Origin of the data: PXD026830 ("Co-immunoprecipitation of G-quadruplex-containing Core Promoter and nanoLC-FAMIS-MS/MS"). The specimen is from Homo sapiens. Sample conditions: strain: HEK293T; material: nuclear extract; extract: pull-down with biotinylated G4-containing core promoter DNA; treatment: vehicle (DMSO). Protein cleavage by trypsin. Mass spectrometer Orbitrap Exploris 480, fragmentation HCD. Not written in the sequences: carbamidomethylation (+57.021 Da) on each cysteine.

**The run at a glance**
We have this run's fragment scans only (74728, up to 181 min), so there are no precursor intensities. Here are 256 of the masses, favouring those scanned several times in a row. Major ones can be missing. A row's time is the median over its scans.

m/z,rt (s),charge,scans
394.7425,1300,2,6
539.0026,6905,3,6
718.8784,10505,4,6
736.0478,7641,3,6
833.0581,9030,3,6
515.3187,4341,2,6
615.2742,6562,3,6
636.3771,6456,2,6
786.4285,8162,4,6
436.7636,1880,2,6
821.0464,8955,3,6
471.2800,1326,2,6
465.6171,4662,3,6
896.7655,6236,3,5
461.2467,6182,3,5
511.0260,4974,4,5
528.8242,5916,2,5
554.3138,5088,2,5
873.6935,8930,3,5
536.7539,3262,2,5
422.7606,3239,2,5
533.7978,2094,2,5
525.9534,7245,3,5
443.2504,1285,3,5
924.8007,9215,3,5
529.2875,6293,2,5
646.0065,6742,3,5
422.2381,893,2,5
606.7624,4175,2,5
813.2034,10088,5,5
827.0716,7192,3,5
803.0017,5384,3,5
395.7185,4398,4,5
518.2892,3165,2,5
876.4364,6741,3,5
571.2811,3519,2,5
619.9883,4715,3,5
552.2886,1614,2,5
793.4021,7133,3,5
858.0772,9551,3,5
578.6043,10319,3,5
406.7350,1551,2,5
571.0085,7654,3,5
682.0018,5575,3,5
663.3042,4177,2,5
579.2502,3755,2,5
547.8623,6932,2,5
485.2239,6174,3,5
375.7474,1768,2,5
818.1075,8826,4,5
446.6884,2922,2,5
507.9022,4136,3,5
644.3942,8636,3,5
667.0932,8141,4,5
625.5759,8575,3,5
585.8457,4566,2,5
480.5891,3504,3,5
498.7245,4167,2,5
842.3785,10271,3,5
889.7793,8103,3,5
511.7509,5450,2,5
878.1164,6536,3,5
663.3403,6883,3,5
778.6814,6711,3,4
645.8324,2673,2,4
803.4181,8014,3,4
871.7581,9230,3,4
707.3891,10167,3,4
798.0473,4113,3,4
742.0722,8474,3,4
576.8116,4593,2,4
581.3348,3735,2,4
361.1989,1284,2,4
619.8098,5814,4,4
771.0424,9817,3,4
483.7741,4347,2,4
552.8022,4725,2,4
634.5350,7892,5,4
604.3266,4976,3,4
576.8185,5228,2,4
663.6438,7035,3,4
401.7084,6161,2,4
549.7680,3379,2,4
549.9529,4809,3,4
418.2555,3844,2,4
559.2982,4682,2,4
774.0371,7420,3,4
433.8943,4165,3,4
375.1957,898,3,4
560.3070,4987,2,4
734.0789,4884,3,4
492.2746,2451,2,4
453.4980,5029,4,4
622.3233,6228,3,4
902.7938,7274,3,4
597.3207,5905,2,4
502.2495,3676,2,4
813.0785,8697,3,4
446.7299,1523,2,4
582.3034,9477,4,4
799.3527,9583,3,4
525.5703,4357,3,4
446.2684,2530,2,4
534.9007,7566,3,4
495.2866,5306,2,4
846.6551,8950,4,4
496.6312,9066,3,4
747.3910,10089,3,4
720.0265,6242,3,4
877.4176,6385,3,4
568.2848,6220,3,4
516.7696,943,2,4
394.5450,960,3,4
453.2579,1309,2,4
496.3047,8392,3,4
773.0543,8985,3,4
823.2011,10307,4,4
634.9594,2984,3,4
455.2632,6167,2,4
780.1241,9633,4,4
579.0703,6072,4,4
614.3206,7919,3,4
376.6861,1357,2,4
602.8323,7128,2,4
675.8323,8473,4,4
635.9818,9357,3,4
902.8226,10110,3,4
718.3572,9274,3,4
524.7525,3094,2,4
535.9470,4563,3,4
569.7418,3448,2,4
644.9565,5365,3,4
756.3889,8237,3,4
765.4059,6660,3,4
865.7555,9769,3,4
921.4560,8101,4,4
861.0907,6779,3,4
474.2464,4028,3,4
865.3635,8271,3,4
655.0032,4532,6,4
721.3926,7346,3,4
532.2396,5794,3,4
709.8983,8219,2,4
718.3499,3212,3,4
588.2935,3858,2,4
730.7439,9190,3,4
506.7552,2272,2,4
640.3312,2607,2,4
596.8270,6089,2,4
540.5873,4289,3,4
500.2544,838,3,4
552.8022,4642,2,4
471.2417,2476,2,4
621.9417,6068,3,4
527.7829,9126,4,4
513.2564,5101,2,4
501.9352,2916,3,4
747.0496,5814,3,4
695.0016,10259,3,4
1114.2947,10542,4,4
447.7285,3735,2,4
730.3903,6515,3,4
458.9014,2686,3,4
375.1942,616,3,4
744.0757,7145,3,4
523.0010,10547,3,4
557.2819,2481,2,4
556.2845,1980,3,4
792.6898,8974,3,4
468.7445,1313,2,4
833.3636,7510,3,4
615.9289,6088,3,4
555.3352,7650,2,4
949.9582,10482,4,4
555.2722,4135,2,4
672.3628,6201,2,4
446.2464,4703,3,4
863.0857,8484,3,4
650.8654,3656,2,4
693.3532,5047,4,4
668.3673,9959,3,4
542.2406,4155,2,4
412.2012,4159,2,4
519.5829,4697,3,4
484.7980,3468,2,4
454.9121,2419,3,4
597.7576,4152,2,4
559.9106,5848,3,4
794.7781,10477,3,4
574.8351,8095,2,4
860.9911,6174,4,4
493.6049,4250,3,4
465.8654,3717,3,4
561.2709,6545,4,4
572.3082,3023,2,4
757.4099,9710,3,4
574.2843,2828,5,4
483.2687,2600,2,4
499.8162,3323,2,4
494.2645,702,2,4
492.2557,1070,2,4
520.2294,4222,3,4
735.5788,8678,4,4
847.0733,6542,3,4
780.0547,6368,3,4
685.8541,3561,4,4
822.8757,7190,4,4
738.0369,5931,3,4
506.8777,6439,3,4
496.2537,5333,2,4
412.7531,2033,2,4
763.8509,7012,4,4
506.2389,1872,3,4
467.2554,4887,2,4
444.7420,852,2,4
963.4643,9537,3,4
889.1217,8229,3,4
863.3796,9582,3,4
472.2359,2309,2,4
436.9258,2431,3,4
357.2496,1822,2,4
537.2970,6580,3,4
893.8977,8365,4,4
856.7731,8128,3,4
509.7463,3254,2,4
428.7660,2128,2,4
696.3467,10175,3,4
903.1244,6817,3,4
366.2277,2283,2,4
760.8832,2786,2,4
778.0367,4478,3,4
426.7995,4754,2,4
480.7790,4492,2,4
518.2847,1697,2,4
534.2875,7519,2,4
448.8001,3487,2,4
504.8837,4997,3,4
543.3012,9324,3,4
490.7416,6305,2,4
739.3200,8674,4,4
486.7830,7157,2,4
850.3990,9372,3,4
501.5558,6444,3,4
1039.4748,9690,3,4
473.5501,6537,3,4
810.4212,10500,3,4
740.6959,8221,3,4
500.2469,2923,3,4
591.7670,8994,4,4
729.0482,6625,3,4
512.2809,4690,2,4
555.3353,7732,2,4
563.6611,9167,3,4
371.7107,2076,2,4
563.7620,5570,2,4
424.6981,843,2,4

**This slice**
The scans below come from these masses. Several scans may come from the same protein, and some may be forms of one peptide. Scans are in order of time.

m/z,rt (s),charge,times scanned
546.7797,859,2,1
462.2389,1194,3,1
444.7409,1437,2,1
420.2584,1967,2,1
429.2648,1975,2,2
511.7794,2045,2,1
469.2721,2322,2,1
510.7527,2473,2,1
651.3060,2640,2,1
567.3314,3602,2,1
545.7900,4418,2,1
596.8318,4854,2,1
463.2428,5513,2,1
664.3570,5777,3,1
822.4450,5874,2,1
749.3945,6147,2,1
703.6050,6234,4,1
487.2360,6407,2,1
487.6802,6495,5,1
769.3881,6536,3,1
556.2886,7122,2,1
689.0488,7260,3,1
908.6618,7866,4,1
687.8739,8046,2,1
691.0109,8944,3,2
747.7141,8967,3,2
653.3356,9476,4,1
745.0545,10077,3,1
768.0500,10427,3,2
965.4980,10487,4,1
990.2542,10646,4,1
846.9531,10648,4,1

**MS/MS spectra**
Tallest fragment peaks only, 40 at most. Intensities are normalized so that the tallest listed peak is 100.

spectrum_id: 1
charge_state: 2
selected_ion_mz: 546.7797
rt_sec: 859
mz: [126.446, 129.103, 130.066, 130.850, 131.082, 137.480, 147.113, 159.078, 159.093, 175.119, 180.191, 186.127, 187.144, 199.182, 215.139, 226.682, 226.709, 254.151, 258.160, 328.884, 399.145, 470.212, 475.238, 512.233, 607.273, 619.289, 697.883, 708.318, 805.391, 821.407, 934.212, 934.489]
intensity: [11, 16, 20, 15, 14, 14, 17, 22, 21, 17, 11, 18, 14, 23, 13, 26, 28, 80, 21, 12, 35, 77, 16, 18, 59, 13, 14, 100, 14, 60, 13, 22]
Peak annotations: y5 at 708.318, b3-H2O at 254.151, y3 at 470.212, y6 at 821.407, y4 at 607.273, internal-THC at 399.145, y7 at 934.489, b2 at 159.078, internal-ITHC at 512.233, y1 at 147.113, y1-H2O at 129.103, a2 at 131.082
Match: GTLITHCYK - high

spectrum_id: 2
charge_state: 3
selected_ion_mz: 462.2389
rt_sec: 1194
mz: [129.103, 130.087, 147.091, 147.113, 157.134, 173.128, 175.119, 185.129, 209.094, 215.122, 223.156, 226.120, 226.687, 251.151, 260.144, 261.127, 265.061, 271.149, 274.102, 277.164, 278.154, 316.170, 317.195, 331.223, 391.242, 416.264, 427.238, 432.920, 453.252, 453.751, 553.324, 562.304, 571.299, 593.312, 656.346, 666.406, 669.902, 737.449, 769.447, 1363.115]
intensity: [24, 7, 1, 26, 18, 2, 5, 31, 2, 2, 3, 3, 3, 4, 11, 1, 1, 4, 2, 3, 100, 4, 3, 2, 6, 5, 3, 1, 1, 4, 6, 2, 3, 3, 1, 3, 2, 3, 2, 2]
Peak annotations: y5 at 553.324, y1 at 175.119, y4 at 416.264, y7 at 737.449, y5²⁺ at 277.164, y6 at 666.406, y3 at 317.195, b2-H2O at 226.120, y11²⁺ at 571.299
Match: DKSGEMALHVAAR - fairly high

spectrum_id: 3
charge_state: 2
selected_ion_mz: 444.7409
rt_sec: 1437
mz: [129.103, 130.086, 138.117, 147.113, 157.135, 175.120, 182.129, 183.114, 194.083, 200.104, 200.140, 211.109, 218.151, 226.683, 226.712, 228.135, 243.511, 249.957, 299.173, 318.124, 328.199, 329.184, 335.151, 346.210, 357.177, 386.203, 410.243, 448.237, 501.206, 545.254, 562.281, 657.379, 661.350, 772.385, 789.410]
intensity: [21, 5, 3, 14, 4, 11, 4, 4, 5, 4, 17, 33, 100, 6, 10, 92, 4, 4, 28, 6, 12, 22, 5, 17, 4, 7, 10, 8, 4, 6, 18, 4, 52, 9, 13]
Peak annotations: b2 at 228.135, y5 at 661.350, b2-NH3 at 211.109, y4 at 562.281, a2 at 200.140, y6 at 789.410, y1 at 175.120, y6-NH3 at 772.385, y3 at 448.237, y2-NH3 at 318.124, y4-NH3 at 545.254, y2 at 335.151
Match: VQVNLCR - high

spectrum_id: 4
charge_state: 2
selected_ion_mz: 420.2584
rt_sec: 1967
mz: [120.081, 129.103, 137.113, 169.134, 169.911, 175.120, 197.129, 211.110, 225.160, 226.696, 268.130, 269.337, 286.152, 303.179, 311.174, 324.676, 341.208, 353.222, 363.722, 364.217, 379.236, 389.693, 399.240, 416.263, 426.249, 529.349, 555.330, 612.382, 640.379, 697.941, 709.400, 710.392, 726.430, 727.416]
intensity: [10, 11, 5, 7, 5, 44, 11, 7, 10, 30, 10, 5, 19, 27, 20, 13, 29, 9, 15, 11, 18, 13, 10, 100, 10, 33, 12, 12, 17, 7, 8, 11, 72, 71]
Peak annotations: y3 at 416.263, y6 at 726.430, y1 at 175.120, y4 at 529.349, y2 at 303.179, b3 at 311.174, y2-NH3 at 286.152, y6²⁺ at 363.722, y5 at 612.382, internal-T(-18.01)L at 197.129, y3-NH3 at 399.240, y6-NH3 at 709.400, b2-NH3 at 211.110, internal-T(-18.01)L-CO at 169.134
Match: LNT(-18.01)LLQR - fairly high

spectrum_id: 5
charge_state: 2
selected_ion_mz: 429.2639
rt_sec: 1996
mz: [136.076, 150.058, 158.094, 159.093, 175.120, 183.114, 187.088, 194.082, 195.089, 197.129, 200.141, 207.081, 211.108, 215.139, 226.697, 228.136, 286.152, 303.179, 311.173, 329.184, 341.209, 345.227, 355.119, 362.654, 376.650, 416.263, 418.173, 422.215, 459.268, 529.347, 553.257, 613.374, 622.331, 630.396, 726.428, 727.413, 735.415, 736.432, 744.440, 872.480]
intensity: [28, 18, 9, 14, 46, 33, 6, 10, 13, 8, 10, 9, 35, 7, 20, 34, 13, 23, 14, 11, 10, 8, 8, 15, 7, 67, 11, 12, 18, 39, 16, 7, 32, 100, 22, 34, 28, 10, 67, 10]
Against scan 4, the neutral mass is about 18.01 Da heavier. Recurring here: that scan's y1, y2, y3 and y4. Shifted by that mass: scan 4's b3 to 329.184, y5 to 630.396, y6 to 744.440.
Peak annotations: y5 at 630.396, y3 at 416.263, y6 at 744.440, y1 at 175.120, y4 at 529.347, b2-NH3 at 211.108, b2 at 228.136, y6-NH3 at 727.413, y2 at 303.179, y6-H2O at 726.428, b3-H2O at 311.173, y2-NH3 at 286.152, b3 at 329.184, a2 at 200.141, y1-NH3 at 158.094, internal-TL-H2O at 197.129, y5-NH3 at 613.374, internal-TL at 215.139
Match: LNTLLQR - high

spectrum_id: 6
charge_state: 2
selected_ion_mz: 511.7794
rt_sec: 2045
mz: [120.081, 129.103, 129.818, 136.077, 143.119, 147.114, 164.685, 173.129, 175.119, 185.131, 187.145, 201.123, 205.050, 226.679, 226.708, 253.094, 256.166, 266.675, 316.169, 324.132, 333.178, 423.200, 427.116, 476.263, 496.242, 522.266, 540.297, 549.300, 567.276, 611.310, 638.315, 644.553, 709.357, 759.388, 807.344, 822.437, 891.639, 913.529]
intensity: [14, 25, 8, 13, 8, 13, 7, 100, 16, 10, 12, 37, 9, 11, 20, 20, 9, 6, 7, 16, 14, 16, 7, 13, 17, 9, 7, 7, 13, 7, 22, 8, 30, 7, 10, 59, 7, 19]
Peak annotations: a2 at 173.129, y8 at 822.437, b2 at 201.123, y7 at 709.357, y1-H2O at 129.103, y6 at 638.315, y4 at 496.242, y3 at 333.178, y1 at 147.114, immonium Y at 136.077, y5 at 567.276, internal-LA at 185.131, internal-LAA at 256.166
Match: TVLAAAYGEK - high
Further peaks fit a co-eluting peptide: DHAVVVGVYRPPPK [z=3] - b2 at 253.094, b3 at 324.132, b4 at 423.200, b5 at 522.266, y8 at 913.529

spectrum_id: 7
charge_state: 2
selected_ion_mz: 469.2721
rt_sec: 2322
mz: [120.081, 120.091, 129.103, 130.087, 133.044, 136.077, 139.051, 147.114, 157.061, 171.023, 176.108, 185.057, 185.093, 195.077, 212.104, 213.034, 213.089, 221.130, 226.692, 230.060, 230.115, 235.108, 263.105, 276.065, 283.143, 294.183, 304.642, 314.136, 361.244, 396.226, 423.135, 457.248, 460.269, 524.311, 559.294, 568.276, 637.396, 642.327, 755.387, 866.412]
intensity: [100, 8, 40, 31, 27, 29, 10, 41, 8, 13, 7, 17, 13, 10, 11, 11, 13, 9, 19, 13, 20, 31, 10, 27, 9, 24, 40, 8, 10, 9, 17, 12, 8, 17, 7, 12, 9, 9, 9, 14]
Peak annotations: y1 at 147.114, y1-H2O at 129.103, y1-NH3 at 130.087, immonium Y at 136.077, b2 at 230.115, y4 at 524.311, b2-NH3 at 213.089, b2-H2O at 212.104, y3 at 361.244, y5 at 637.396, b4-H2O at 396.226, b3-H2O at 283.143, precursor-H2O²⁺ at 460.269, b5-H2O at 559.294
Match: QTALYTLK - high

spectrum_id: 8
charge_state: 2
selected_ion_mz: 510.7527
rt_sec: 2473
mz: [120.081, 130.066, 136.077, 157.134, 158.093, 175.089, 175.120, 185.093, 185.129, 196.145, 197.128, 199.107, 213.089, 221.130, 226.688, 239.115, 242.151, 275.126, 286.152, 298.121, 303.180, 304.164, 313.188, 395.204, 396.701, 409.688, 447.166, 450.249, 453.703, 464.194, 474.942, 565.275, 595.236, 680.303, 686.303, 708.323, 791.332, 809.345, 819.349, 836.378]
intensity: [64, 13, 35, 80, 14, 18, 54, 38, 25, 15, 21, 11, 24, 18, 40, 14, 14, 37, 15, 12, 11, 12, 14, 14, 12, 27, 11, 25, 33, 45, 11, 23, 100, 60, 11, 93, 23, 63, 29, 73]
Peak annotations: y4 at 595.236, y5 at 708.323, a2 at 157.134, y6 at 836.378, y1 at 175.120, y3 at 464.194, y6-NH3 at 819.349, y6-H2O²⁺ at 409.688, b2 at 185.129, y2-H2O at 286.152, b3 at 313.188, internal-LQ at 242.151, y1-NH3 at 158.093, y4²⁺ at 298.121, y2 at 304.164, y3-NH3 at 447.166
Match: ALQIMCER - high

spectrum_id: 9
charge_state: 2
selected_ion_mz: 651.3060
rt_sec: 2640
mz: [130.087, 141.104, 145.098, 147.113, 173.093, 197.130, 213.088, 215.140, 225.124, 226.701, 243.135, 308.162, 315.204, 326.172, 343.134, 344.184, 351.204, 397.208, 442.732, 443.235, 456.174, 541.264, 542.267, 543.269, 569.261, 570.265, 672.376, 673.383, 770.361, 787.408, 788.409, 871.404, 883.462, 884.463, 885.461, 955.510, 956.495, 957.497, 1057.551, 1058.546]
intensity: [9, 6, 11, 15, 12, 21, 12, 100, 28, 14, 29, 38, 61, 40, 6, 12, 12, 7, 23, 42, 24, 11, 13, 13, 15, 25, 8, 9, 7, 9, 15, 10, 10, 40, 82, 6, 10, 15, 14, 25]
Peak annotations: y1 at 147.113, b2-H2O at 213.088, y8 at 871.404, y1-NH3 at 130.087, y7 at 770.361
Match: ETSLTNTMGGYK - fairly high

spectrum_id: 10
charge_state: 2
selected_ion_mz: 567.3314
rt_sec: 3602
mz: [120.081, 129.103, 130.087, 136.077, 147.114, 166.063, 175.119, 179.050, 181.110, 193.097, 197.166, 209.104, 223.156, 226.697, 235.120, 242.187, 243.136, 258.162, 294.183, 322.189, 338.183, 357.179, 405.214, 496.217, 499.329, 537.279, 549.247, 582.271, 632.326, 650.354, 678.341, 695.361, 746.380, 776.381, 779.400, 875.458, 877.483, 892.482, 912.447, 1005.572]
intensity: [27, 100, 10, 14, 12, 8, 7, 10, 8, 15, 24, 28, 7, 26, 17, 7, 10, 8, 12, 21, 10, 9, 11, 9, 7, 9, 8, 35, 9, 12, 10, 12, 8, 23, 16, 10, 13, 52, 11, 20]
Peak annotations: y1-H2O at 129.103, y7 at 892.482, immonium F at 120.081, y8 at 1005.572, y6 at 779.400, y1 at 147.114, y2 at 294.183, y5 at 650.354, y1-NH3 at 130.087, y7-NH3 at 875.458, internal-IEN at 357.179, b2 at 242.187
Match: KLIEIENFK - high

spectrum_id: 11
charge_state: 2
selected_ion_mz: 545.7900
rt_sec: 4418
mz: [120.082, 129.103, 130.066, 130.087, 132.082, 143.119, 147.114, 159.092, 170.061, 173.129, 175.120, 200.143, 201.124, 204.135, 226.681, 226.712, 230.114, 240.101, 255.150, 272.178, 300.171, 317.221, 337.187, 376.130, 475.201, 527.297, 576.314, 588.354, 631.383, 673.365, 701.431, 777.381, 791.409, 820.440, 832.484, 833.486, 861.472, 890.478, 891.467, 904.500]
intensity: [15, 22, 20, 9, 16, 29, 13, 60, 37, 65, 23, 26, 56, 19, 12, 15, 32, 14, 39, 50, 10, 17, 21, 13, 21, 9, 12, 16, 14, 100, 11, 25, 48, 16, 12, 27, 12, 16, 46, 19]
Peak annotations: immonium W at 159.092, a2 at 272.178, y7 at 791.409, y1-H2O at 129.103, internal-CTNV at 475.201, y2 at 204.135, y8 at 904.500, y3 at 317.221, y6 at 631.383, y1 at 147.114, internal-CTN at 376.130, b2 at 300.171, y1-NH3 at 130.087
Match: WLCTNVLGK - high

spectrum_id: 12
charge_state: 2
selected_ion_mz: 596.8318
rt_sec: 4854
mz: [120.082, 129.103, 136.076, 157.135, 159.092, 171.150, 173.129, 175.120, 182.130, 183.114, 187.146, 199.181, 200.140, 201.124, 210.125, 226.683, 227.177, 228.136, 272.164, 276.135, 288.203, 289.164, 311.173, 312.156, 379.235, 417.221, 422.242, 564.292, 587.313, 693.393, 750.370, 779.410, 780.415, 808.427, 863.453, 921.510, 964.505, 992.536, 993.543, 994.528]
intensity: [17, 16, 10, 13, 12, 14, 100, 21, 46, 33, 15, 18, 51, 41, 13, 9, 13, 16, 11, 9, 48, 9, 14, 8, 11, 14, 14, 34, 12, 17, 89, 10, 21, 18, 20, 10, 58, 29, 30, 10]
Peak annotations: a2 at 173.129, b2 at 201.124, b2-H2O at 183.114, y9 13C at 993.543, y9 at 992.536, y7 at 808.427, y6 at 693.393, immonium F at 120.082, y1-H2O at 129.103, y3 at 422.242, b3 at 272.164, y8 at 921.510
Match: TVALDGTLFQK - high

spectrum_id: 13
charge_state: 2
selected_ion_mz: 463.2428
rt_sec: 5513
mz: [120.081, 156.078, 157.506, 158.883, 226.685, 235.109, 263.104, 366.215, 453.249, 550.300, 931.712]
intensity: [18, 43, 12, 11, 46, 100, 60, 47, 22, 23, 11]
Peak annotations: a2 at 235.109, b2 at 263.104, y3 at 366.215, y1 at 156.078, y5 at 550.300, y4 at 453.249, immonium F at 120.081
Match: DFLPSPLH - high

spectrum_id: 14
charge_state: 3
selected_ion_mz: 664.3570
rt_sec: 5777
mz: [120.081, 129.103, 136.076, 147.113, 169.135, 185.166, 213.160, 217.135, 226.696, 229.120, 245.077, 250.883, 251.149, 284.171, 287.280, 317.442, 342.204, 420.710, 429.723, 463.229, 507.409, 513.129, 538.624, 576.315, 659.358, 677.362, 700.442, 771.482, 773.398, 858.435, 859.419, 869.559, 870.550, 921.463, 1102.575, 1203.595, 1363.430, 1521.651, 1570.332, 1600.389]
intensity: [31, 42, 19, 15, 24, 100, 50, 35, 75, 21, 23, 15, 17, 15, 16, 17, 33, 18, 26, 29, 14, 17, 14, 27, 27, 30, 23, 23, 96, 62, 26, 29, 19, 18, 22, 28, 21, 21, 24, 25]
Peak annotations: a2 at 185.166, y7 at 858.435, b2 at 213.160, y1-H2O at 129.103, immonium F at 120.081, internal-PVEHLT at 677.362, internal-PVEH at 463.229, y10 at 1203.595, internal-PVEHL at 576.315, y7²⁺ at 429.723, y2 at 284.171, y1 at 147.113
Match: IVPVEHLTPFPCGIFHK - fairly high

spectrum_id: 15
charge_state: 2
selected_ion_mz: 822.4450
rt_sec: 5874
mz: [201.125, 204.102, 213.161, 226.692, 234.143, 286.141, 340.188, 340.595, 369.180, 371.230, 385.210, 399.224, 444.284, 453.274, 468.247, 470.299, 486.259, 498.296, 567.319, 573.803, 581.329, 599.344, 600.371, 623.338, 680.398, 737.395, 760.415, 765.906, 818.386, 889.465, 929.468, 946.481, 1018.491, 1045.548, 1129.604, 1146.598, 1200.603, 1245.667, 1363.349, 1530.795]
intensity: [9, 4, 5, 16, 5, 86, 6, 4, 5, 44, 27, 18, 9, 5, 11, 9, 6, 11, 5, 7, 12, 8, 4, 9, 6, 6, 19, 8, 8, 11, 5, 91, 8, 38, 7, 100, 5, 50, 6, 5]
Peak annotations: none
Match: unknown

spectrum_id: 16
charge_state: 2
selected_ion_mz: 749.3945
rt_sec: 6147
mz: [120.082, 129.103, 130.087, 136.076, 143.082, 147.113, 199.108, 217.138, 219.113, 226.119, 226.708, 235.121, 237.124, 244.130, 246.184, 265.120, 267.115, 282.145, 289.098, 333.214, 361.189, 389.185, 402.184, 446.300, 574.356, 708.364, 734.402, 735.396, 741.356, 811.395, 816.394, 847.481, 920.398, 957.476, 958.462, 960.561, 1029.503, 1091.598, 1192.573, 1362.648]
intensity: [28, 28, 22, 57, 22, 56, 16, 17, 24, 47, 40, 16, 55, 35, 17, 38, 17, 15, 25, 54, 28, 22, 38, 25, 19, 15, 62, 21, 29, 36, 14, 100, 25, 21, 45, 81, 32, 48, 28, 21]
Peak annotations: y7 at 847.481, y8 at 960.561, immonium Y at 136.076, y1 at 147.113, internal-TY-CO at 237.124, y3 at 333.214, y9 at 1091.598, b3-H2O at 226.119, internal-TY at 265.120, internal-ICQ at 402.184, b3 at 244.130, y1-H2O at 129.103, internal-CQ at 289.098, y4 at 446.300, b4-H2O at 389.185, b2 at 143.082, y1-NH3 at 130.087, y5 at 574.356, y2 at 246.184
Match: AATYMIICQISVK - high

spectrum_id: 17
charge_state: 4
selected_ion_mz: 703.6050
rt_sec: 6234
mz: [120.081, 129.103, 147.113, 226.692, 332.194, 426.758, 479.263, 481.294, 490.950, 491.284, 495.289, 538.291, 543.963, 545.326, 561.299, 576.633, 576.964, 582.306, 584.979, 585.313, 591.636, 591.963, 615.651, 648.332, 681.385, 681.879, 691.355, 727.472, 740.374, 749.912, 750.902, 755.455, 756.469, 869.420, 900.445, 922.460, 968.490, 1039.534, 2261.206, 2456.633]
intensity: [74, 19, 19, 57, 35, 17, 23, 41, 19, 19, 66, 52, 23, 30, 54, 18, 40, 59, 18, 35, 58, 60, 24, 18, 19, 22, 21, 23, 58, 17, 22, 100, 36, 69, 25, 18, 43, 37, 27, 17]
Peak annotations: b7 at 755.455, immonium F at 120.081, y7 at 869.420, b9²⁺ at 495.289, y6 at 740.374, b15³⁺ at 591.636, b14³⁺ at 538.291, y8 at 968.490, y9 at 1039.534, y3 at 332.194, y4 at 479.263, b18³⁺ at 691.355, y1 at 147.113, b12²⁺ at 681.385, y1-H2O at 129.103, b16²⁺ at 922.460, b17³⁺ at 648.332, b8²⁺ at 426.758, b13²⁺ at 749.912
Match: LAGRPLFPHVLCHNCAVEFNFGQK - high

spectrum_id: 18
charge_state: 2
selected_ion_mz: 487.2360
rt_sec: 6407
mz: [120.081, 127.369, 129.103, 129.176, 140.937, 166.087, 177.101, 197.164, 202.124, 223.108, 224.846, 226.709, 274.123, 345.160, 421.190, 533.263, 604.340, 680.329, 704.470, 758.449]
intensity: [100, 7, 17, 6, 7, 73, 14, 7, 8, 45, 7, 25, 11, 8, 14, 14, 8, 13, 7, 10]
Peak annotations: immonium F at 120.081, y1 at 166.087, y2 at 223.108, internal-CLF at 421.190, b4 at 533.263, b5 at 680.329, internal-CL at 274.123
Match: KMCLFAGF - high

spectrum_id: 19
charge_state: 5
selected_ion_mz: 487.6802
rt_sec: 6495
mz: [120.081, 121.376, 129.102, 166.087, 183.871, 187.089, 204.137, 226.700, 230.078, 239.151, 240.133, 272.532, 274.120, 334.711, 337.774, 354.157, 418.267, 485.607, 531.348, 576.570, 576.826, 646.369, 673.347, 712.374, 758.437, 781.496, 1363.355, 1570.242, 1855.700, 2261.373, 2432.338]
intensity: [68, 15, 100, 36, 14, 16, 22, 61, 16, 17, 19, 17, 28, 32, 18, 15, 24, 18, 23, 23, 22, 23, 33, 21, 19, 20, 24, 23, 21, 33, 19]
Peak annotations: y1-H2O at 129.102, y6²⁺ at 334.711, y4 at 418.267, y5 at 531.348, y2 at 204.137, y7 at 781.496, y13³⁺ at 485.607
Match: IQKEPTAVLKDEAMVLHLTLGK - fairly high

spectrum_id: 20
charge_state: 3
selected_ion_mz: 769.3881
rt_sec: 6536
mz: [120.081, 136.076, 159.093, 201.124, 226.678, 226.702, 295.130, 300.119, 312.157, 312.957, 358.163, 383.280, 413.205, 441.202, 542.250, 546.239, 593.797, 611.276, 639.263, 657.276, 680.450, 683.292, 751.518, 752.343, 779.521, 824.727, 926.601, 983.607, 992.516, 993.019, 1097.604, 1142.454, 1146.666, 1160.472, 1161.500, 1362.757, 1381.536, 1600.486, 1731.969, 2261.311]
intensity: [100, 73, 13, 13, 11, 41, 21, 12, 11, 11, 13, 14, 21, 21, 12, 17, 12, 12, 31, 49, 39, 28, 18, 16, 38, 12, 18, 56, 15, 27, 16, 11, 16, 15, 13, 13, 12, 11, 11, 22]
Peak annotations: immonium F at 120.081, immonium Y at 136.076, b9 at 983.607, b6 at 680.450, b7 at 779.521, y6 at 683.292, y2 at 295.130, a7 at 751.518, b8 at 926.601, y5 at 546.239, b10 at 1146.666, y10 at 1160.472, b3 at 383.280, internal-LS at 201.124, b12 at 1362.757, y10-H2O at 1142.454
Match: IIRPLSVFGYTDNFHGGHFE - fairly high

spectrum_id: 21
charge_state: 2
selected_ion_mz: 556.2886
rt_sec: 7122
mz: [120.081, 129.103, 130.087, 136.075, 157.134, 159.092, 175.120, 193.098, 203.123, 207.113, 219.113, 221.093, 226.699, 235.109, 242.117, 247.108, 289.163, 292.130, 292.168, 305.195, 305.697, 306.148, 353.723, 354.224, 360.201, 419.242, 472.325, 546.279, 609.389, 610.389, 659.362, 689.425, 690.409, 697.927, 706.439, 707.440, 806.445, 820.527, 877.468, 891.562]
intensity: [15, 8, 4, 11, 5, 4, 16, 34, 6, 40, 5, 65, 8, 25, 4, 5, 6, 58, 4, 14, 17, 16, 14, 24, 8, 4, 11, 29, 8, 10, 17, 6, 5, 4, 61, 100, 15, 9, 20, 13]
Peak annotations: a2 at 207.113, y5 at 546.279, b2 at 235.109, y8 at 877.468, y6 at 659.362, b3 at 306.148, y1 at 175.120, immonium F at 120.081, y7 at 806.445, y4 at 360.201, y3 at 289.163, immonium W at 159.092
Match: SFAFLWAGGR - high

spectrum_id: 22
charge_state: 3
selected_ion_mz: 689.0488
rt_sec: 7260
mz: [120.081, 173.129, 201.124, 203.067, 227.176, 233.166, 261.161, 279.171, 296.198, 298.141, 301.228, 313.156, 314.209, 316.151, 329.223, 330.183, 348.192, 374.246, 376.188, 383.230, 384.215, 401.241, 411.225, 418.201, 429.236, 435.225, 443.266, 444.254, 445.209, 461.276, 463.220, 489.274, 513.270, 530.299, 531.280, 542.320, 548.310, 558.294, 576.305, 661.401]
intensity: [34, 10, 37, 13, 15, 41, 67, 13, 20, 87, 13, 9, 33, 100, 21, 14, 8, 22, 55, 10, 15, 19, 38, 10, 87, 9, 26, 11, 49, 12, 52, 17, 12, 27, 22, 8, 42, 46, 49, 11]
Peak annotations: y4-NH3²⁺ at 201.124, y4-NH3 at 401.241
Match: EPTAVLKDEAMVLHLTLGK - low

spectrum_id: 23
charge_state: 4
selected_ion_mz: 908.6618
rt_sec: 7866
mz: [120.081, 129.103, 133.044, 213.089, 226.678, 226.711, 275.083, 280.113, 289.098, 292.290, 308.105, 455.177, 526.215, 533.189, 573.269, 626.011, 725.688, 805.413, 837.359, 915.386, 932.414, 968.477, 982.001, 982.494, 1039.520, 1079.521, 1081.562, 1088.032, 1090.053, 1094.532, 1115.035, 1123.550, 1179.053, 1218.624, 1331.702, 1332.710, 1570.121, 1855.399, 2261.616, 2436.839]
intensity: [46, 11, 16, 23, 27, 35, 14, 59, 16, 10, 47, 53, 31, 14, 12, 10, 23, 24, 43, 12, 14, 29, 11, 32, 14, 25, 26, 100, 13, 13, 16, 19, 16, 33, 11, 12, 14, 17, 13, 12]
Peak annotations: y19²⁺ at 1088.032, a2 at 280.113, b3 at 455.177, b2 at 308.105, immonium F at 120.081, b7 at 837.359, y10 at 1218.624, b4 at 526.215, y8 at 968.477, y9 at 1081.562, y19-NH3²⁺ at 1079.521, y7 at 805.413, y19³⁺ at 725.688, internal-PD at 213.089, y20²⁺ at 1123.550, y20-NH3²⁺ at 1115.035, internal-CQ at 289.098, a1 at 133.044, y21-NH3²⁺ at 1179.053, y18²⁺ at 1039.520, internal-NC at 275.083, y11 13C at 1332.710, internal-PDVFN at 573.269, y11 at 1331.702, y1-H2O at 129.103, y17²⁺ at 982.001
Match: CFFAPDVFNCQAPDTGNMEVLHLYGSEEQKK - fairly high

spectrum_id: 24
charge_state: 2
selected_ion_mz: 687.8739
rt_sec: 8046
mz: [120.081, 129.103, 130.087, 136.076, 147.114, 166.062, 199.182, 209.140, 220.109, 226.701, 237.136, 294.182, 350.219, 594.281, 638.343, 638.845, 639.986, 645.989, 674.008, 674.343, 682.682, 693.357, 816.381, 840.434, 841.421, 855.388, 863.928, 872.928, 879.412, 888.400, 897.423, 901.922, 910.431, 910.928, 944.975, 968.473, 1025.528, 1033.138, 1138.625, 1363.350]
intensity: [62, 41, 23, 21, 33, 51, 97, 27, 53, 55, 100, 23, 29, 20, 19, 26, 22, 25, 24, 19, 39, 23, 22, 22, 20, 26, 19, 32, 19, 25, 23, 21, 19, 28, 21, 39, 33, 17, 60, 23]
Peak annotations: b2 at 237.136, immonium F at 120.081, y9 at 1138.625, y1-H2O at 129.103, b8 at 968.473, y8 at 1025.528, y1 at 147.114, b3 at 350.219, a2 at 209.140, y10²⁺ 13C at 638.845, b6 at 693.357, y1-NH3 at 130.087, y2 at 294.182, b7 at 840.434, b5 at 594.281, y10²⁺ at 638.343
Match: VHLEDVFQLFK - high

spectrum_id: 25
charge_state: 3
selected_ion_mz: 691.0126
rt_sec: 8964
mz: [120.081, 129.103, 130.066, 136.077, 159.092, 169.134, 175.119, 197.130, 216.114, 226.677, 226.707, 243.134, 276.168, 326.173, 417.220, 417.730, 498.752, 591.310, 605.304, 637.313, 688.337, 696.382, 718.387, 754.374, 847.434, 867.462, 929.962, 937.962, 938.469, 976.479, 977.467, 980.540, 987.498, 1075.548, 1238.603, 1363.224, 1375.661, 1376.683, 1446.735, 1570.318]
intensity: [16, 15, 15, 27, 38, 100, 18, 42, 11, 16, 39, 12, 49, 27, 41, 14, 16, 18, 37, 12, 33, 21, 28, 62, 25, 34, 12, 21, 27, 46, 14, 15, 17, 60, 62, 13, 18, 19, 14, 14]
Peak annotations: a2 at 169.134, y10 at 1238.603, y9 at 1075.548, y8 at 976.479, b2 at 197.130, b7²⁺ at 417.220, immonium W at 159.092, y5 at 605.304, y11²⁺ at 688.337, y6 at 718.387, immonium Y at 136.077, b3 at 326.173, y15²⁺ 13C at 938.469, y7 at 847.434, y15²⁺ at 937.962, b6 at 696.382, y1 at 175.119, y11 at 1375.661, y16²⁺ at 987.498, b8²⁺ at 498.752, internal-EL at 243.134
Match: PVELWAHYVEELNSTQR - high

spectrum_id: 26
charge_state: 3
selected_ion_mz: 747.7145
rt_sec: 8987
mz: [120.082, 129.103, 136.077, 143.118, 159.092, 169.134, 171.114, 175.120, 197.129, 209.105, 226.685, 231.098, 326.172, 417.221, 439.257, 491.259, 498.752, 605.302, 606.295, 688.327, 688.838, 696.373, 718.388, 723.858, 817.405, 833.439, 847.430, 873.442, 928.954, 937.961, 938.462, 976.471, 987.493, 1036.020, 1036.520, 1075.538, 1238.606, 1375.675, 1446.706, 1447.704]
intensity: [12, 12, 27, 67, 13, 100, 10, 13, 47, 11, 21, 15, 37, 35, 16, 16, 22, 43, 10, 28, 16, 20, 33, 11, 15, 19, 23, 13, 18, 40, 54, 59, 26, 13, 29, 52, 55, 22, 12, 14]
Compared with scan 25, the neutral mass is about 170.11 Da heavier. Shared peaks include scan 25's y6, y7, y8, y9, y10, y11, y15²⁺ and y16²⁺.
Peak annotations: internal-PV-CO at 169.134, a2 at 143.118, y8 at 976.471, y10 at 1238.606, y15²⁺ 13C at 938.462, y9 at 1075.538, internal-PV at 197.129, y5 at 605.302, y15²⁺ at 937.961, internal-PVE at 326.172, y6 at 718.388, y17²⁺ 13C at 1036.520, immonium Y at 136.077, y16²⁺ at 987.493, y7 at 847.430, y11 at 1375.675, internal-PVELWA at 696.373, y15-H2O²⁺ at 928.954, y4 at 491.259, internal-IPVE at 439.257, y12 13C at 1447.704, y17²⁺ at 1036.020, y14²⁺ at 873.442, immonium W at 159.092, y1 at 175.120, y12 at 1446.706, y12²⁺ at 723.858, internal-AH at 209.105, b2 at 171.114
Match: GIPVELWAHYVEELNSTQR - high

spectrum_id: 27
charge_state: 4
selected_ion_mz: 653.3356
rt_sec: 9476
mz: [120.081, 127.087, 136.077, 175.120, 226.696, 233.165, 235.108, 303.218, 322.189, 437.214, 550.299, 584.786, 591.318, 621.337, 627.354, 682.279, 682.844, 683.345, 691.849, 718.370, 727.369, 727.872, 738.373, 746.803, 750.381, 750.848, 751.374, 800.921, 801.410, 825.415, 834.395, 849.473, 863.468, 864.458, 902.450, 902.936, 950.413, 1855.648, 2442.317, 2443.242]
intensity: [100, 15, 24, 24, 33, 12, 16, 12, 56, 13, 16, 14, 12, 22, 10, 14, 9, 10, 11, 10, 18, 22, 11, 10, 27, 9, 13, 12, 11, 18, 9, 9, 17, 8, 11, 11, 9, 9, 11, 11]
Peak annotations: immonium F at 120.081, y2 at 322.189, y6 at 750.381, y1 at 175.120, y5 at 621.337, b13²⁺ 13C at 727.872, b13²⁺ at 727.369, b7 at 825.415, y7 at 863.468, y4 at 550.299, b10²⁺ at 584.786, y3 at 437.214, b12²⁺ at 691.849, b12-NH3²⁺ at 683.345, b13-H2O²⁺ at 718.370, b12-H2O²⁺ at 682.844
Match: KEELTSHQSQLTAFFLEALDFR - high

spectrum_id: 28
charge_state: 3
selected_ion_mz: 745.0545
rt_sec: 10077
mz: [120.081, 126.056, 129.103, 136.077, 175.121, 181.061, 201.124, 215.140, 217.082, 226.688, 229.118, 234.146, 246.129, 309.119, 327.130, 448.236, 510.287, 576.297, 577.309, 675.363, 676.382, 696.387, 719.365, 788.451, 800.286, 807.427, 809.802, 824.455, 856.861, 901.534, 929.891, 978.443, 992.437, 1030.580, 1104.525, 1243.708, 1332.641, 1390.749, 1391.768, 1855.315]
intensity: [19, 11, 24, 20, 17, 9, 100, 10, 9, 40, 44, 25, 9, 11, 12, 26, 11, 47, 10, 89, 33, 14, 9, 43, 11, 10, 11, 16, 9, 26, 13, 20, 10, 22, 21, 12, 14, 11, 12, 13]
Peak annotations: a2 at 201.124, y5 at 675.363, y4 at 576.297, b2 at 229.118, y6 at 788.451, y7 at 901.534, y3 at 448.236, y8 at 1030.580, b9 at 1104.525, immonium F at 120.081, y1 at 175.121, y13²⁺ at 824.455, b11 at 1332.641, y10 at 1243.708, y11 at 1390.749
Match: DILDEEKFNVELIVQCIR - high

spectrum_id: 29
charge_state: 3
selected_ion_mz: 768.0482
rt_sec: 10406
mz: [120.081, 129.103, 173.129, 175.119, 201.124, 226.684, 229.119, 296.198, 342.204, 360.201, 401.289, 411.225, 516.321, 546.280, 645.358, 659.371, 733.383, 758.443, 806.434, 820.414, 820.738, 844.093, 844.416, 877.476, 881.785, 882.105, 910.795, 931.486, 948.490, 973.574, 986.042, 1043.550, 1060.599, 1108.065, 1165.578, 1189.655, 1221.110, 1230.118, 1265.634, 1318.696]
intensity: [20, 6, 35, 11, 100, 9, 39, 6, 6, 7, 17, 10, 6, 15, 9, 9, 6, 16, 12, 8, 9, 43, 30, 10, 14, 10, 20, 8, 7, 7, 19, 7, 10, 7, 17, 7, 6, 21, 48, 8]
Relative to scan 21, this peptide measures about 1190.56 Da heavier. Shared peaks include that scan's y1, y4, y5, y6, y7 and y8.
Peak annotations: immonium F at 120.081, y5 at 546.280, y7 at 806.434, y1 at 175.119, y8 at 877.476, y6 at 659.371, b9 at 931.486, y4 at 360.201
Match: DRLSASSLTMESFAFLWAGGR - fairly high
Further peaks fit a co-eluting peptide: DIISIAEDEDLRVHFEESSKLEDLLR [z=4] - b2 at 229.119, b3 at 342.204, y3 at 401.289, y5 at 645.358, y6 at 758.443, y8 at 973.574, y9 at 1060.599, y10 at 1189.655, y11 at 1318.696

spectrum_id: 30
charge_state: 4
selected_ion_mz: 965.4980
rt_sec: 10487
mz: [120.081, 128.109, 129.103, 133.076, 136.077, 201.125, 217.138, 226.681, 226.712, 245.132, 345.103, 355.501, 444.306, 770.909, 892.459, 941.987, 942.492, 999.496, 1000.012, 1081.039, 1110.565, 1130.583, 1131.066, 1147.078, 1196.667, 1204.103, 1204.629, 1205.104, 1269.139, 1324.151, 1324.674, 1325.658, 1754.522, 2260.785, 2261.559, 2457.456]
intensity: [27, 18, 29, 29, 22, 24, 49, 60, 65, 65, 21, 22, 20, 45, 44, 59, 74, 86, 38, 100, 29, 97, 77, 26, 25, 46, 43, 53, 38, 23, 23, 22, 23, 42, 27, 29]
Peak annotations: y18²⁺ at 1081.039, y19²⁺ at 1130.583, y17²⁺ at 999.496, y16²⁺ 13C at 942.492, y16²⁺ at 941.987, y20²⁺ at 1204.103, y13²⁺ at 770.909, y15²⁺ at 892.459, immonium F at 120.081, b11 at 1196.667, immonium Y at 136.077, y3 at 444.306
Match: KLNGPNQLMSLQQFVYDVQDQLNPLASEEDLRR - fairly high

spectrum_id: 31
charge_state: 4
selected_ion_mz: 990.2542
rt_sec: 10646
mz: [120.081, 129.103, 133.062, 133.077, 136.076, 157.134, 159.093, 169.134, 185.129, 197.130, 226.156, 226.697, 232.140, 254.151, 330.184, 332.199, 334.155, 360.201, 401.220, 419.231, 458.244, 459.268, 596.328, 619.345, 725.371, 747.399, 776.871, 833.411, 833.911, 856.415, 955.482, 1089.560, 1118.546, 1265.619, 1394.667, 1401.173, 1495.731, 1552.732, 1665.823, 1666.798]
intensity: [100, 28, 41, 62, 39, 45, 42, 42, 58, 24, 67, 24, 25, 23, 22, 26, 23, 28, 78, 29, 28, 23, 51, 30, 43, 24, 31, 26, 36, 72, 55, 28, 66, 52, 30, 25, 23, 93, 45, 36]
Peak annotations: immonium F at 120.081, y13 at 1552.732, b4-H2O at 401.220, y7 at 856.415, internal-PK at 226.156, y9 at 1118.546, b2 at 185.129, y8 at 955.482, y10 at 1265.619, y5 at 596.328, a2 at 157.134, y14 at 1665.823, y6 at 725.371, internal-PV-CO at 169.134, immonium Y at 136.076, y14²⁺ 13C at 833.911, y13²⁺ at 776.871, y11 at 1394.667, b4 at 419.231, y3 at 360.201, y14²⁺ at 833.411, b3 at 332.199, y24²⁺ at 1401.173, y2 at 232.140, internal-PV at 197.130, y4 at 459.268
Match: ALFSIGFPVPKPILYCSDTSVIGTEFYVMEHVQGR - fairly high

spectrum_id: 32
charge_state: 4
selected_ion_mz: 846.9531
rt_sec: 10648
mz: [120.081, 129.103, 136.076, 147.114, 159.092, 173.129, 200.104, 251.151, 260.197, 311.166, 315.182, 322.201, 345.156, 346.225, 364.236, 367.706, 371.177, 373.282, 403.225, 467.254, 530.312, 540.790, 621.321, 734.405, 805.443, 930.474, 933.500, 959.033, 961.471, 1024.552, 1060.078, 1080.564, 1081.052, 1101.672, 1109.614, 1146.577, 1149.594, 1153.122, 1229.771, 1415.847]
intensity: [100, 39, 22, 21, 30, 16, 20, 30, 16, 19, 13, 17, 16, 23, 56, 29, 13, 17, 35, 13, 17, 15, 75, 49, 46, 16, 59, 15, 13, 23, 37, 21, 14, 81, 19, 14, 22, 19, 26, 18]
Peak annotations: immonium F at 120.081, y9 at 1101.672, b5 at 621.321, b8 at 933.500, b3 at 364.236, b6 at 734.405, b7 at 805.443, y1-H2O at 129.103, y18²⁺ at 1060.078, b7²⁺ at 403.225, immonium W at 159.092, b2 at 251.151, b6²⁺ at 367.706, y10 at 1229.771, y17²⁺ at 1024.552, b3-H2O at 346.225, immonium Y at 136.076, b10-H2O at 1149.594, b9 at 1080.564, y1 at 147.114, internal-AQ at 200.104, y19²⁺ at 1109.614, b5²⁺ at 311.166, y20²⁺ at 1153.122, y11 at 1415.847, y3 at 373.282, y2 at 260.197, b9²⁺ at 540.790, y16²⁺ at 959.033, internal-WK at 315.182, b8²⁺ at 467.254, internal-IPC at 371.177
Match: HLIPCIAQFSVAMADDSLWKPLNYQILLK - high

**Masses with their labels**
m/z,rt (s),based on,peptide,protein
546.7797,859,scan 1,GTLITHCYK,HEATR1
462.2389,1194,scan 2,DKSGEMALHVAAR,DAPK1
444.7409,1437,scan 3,VQVNLCR,DAPK1
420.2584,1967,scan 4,LNT(-18.01)LLQR,HNRNPU (or a close relative)
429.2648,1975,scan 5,LNTLLQR,HNRNPU (or a close relative)
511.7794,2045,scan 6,TVLAAAYGEK,HEATR1
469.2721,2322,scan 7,QTALYTLK,HEATR1
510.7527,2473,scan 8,ALQIMCER,ACAD11
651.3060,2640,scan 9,ETSLTNTMGGYK,DAPK1
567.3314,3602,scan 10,KLIEIENFK,SMC1A
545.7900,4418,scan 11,WLCTNVLGK,DAPK1
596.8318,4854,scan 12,TVALDGTLFQK,SMC1A
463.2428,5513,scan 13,DFLPSPLH,DAPK1
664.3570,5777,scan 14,IVPVEHLTPFPCGIFHK,DAPK1
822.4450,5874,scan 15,not assigned,-
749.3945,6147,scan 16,AATYMIICQISVK,HEATR1
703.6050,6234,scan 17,LAGRPLFPHVLCHNCAVEFNFGQK,HNRNPU
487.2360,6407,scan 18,KMCLFAGF,HNRNPU
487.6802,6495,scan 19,IQKEPTAVLKDEAMVLHLTLGK,HEATR1
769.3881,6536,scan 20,IIRPLSVFGYTDNFHGGHFE,ACAD11
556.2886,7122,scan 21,SFAFLWAGGR,HNRNPU
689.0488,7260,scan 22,EPTAVLKDEAMVLHLTLGK (uncertain),"HEATR1, if the peptide is right"
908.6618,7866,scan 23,CFFAPDVFNCQAPDTGNMEVLHLYGSEEQKK,ACAD11
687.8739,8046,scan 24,VHLEDVFQLFK,HEATR1
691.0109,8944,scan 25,PVELWAHYVEELNSTQR,HEATR1
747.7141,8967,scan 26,GIPVELWAHYVEELNSTQR,HEATR1
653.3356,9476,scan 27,KEELTSHQSQLTAFFLEALDFR,HEATR1
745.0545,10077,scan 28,DILDEEKFNVELIVQCIR,HEATR1
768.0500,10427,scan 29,DRLSASSLTMESFAFLWAGGR,HNRNPU
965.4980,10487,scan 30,KLNGPNQLMSLQQFVYDVQDQLNPLASEEDLRR,DAPK1
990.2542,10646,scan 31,ALFSIGFPVPKPILYCSDTSVIGTEFYVMEHVQGR,ACAD11
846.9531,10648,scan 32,HLIPCIAQFSVAMADDSLWKPLNYQILLK,HEATR1

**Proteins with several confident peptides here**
- Scans 1, 6, 7, 16, 19, 24, 25, 26, 27, 28 and 32: 11 peptides of HEAT repeat-containing protein 1 (HEATR1, Q9H583). These scans cover residues 176-184, 259-271, 762-780, 855-865, 1045-1066, 1276-1293, 1427-1436, 1668-1675, 1857-1878 and 2044-2072 of its 2144 residues. Scan 22 may belong here too.
- Scans 2, 3, 9, 11, 13, 14 and 30: 7 peptides of Death-associated protein kinase 1 (DAPK1, P53355). These scans cover residues 442-454, 978-1010, 1039-1047, 1131-1154, 1265-1276 and 1352-1359 of its 1430 residues.
- Scans 4, 5, 17, 18, 21 and 29: 5 peptides of Heterogeneous nuclear ribonucleoprotein U (HNRNPU, Q00839). These scans cover residues 304-324, 439-462, 552-558 and 592-599 of its 825 residues. 1 of the peptides could also come from a close relative.
- Scans 8, 20, 23 and 31: 4 peptides of Acyl-CoA dehydrogenase family member 11 (ACAD11, Q709F0). These scans cover residues 93-127, 459-489, 581-600 and 646-653 of its 780 residues.
- Scans 10 and 12: 2 peptides of Structural maintenance of chromosomes protein 1A (SMC1A, Q14683). These scans cover residues 5-13 and 638-648 of its 1233 residues.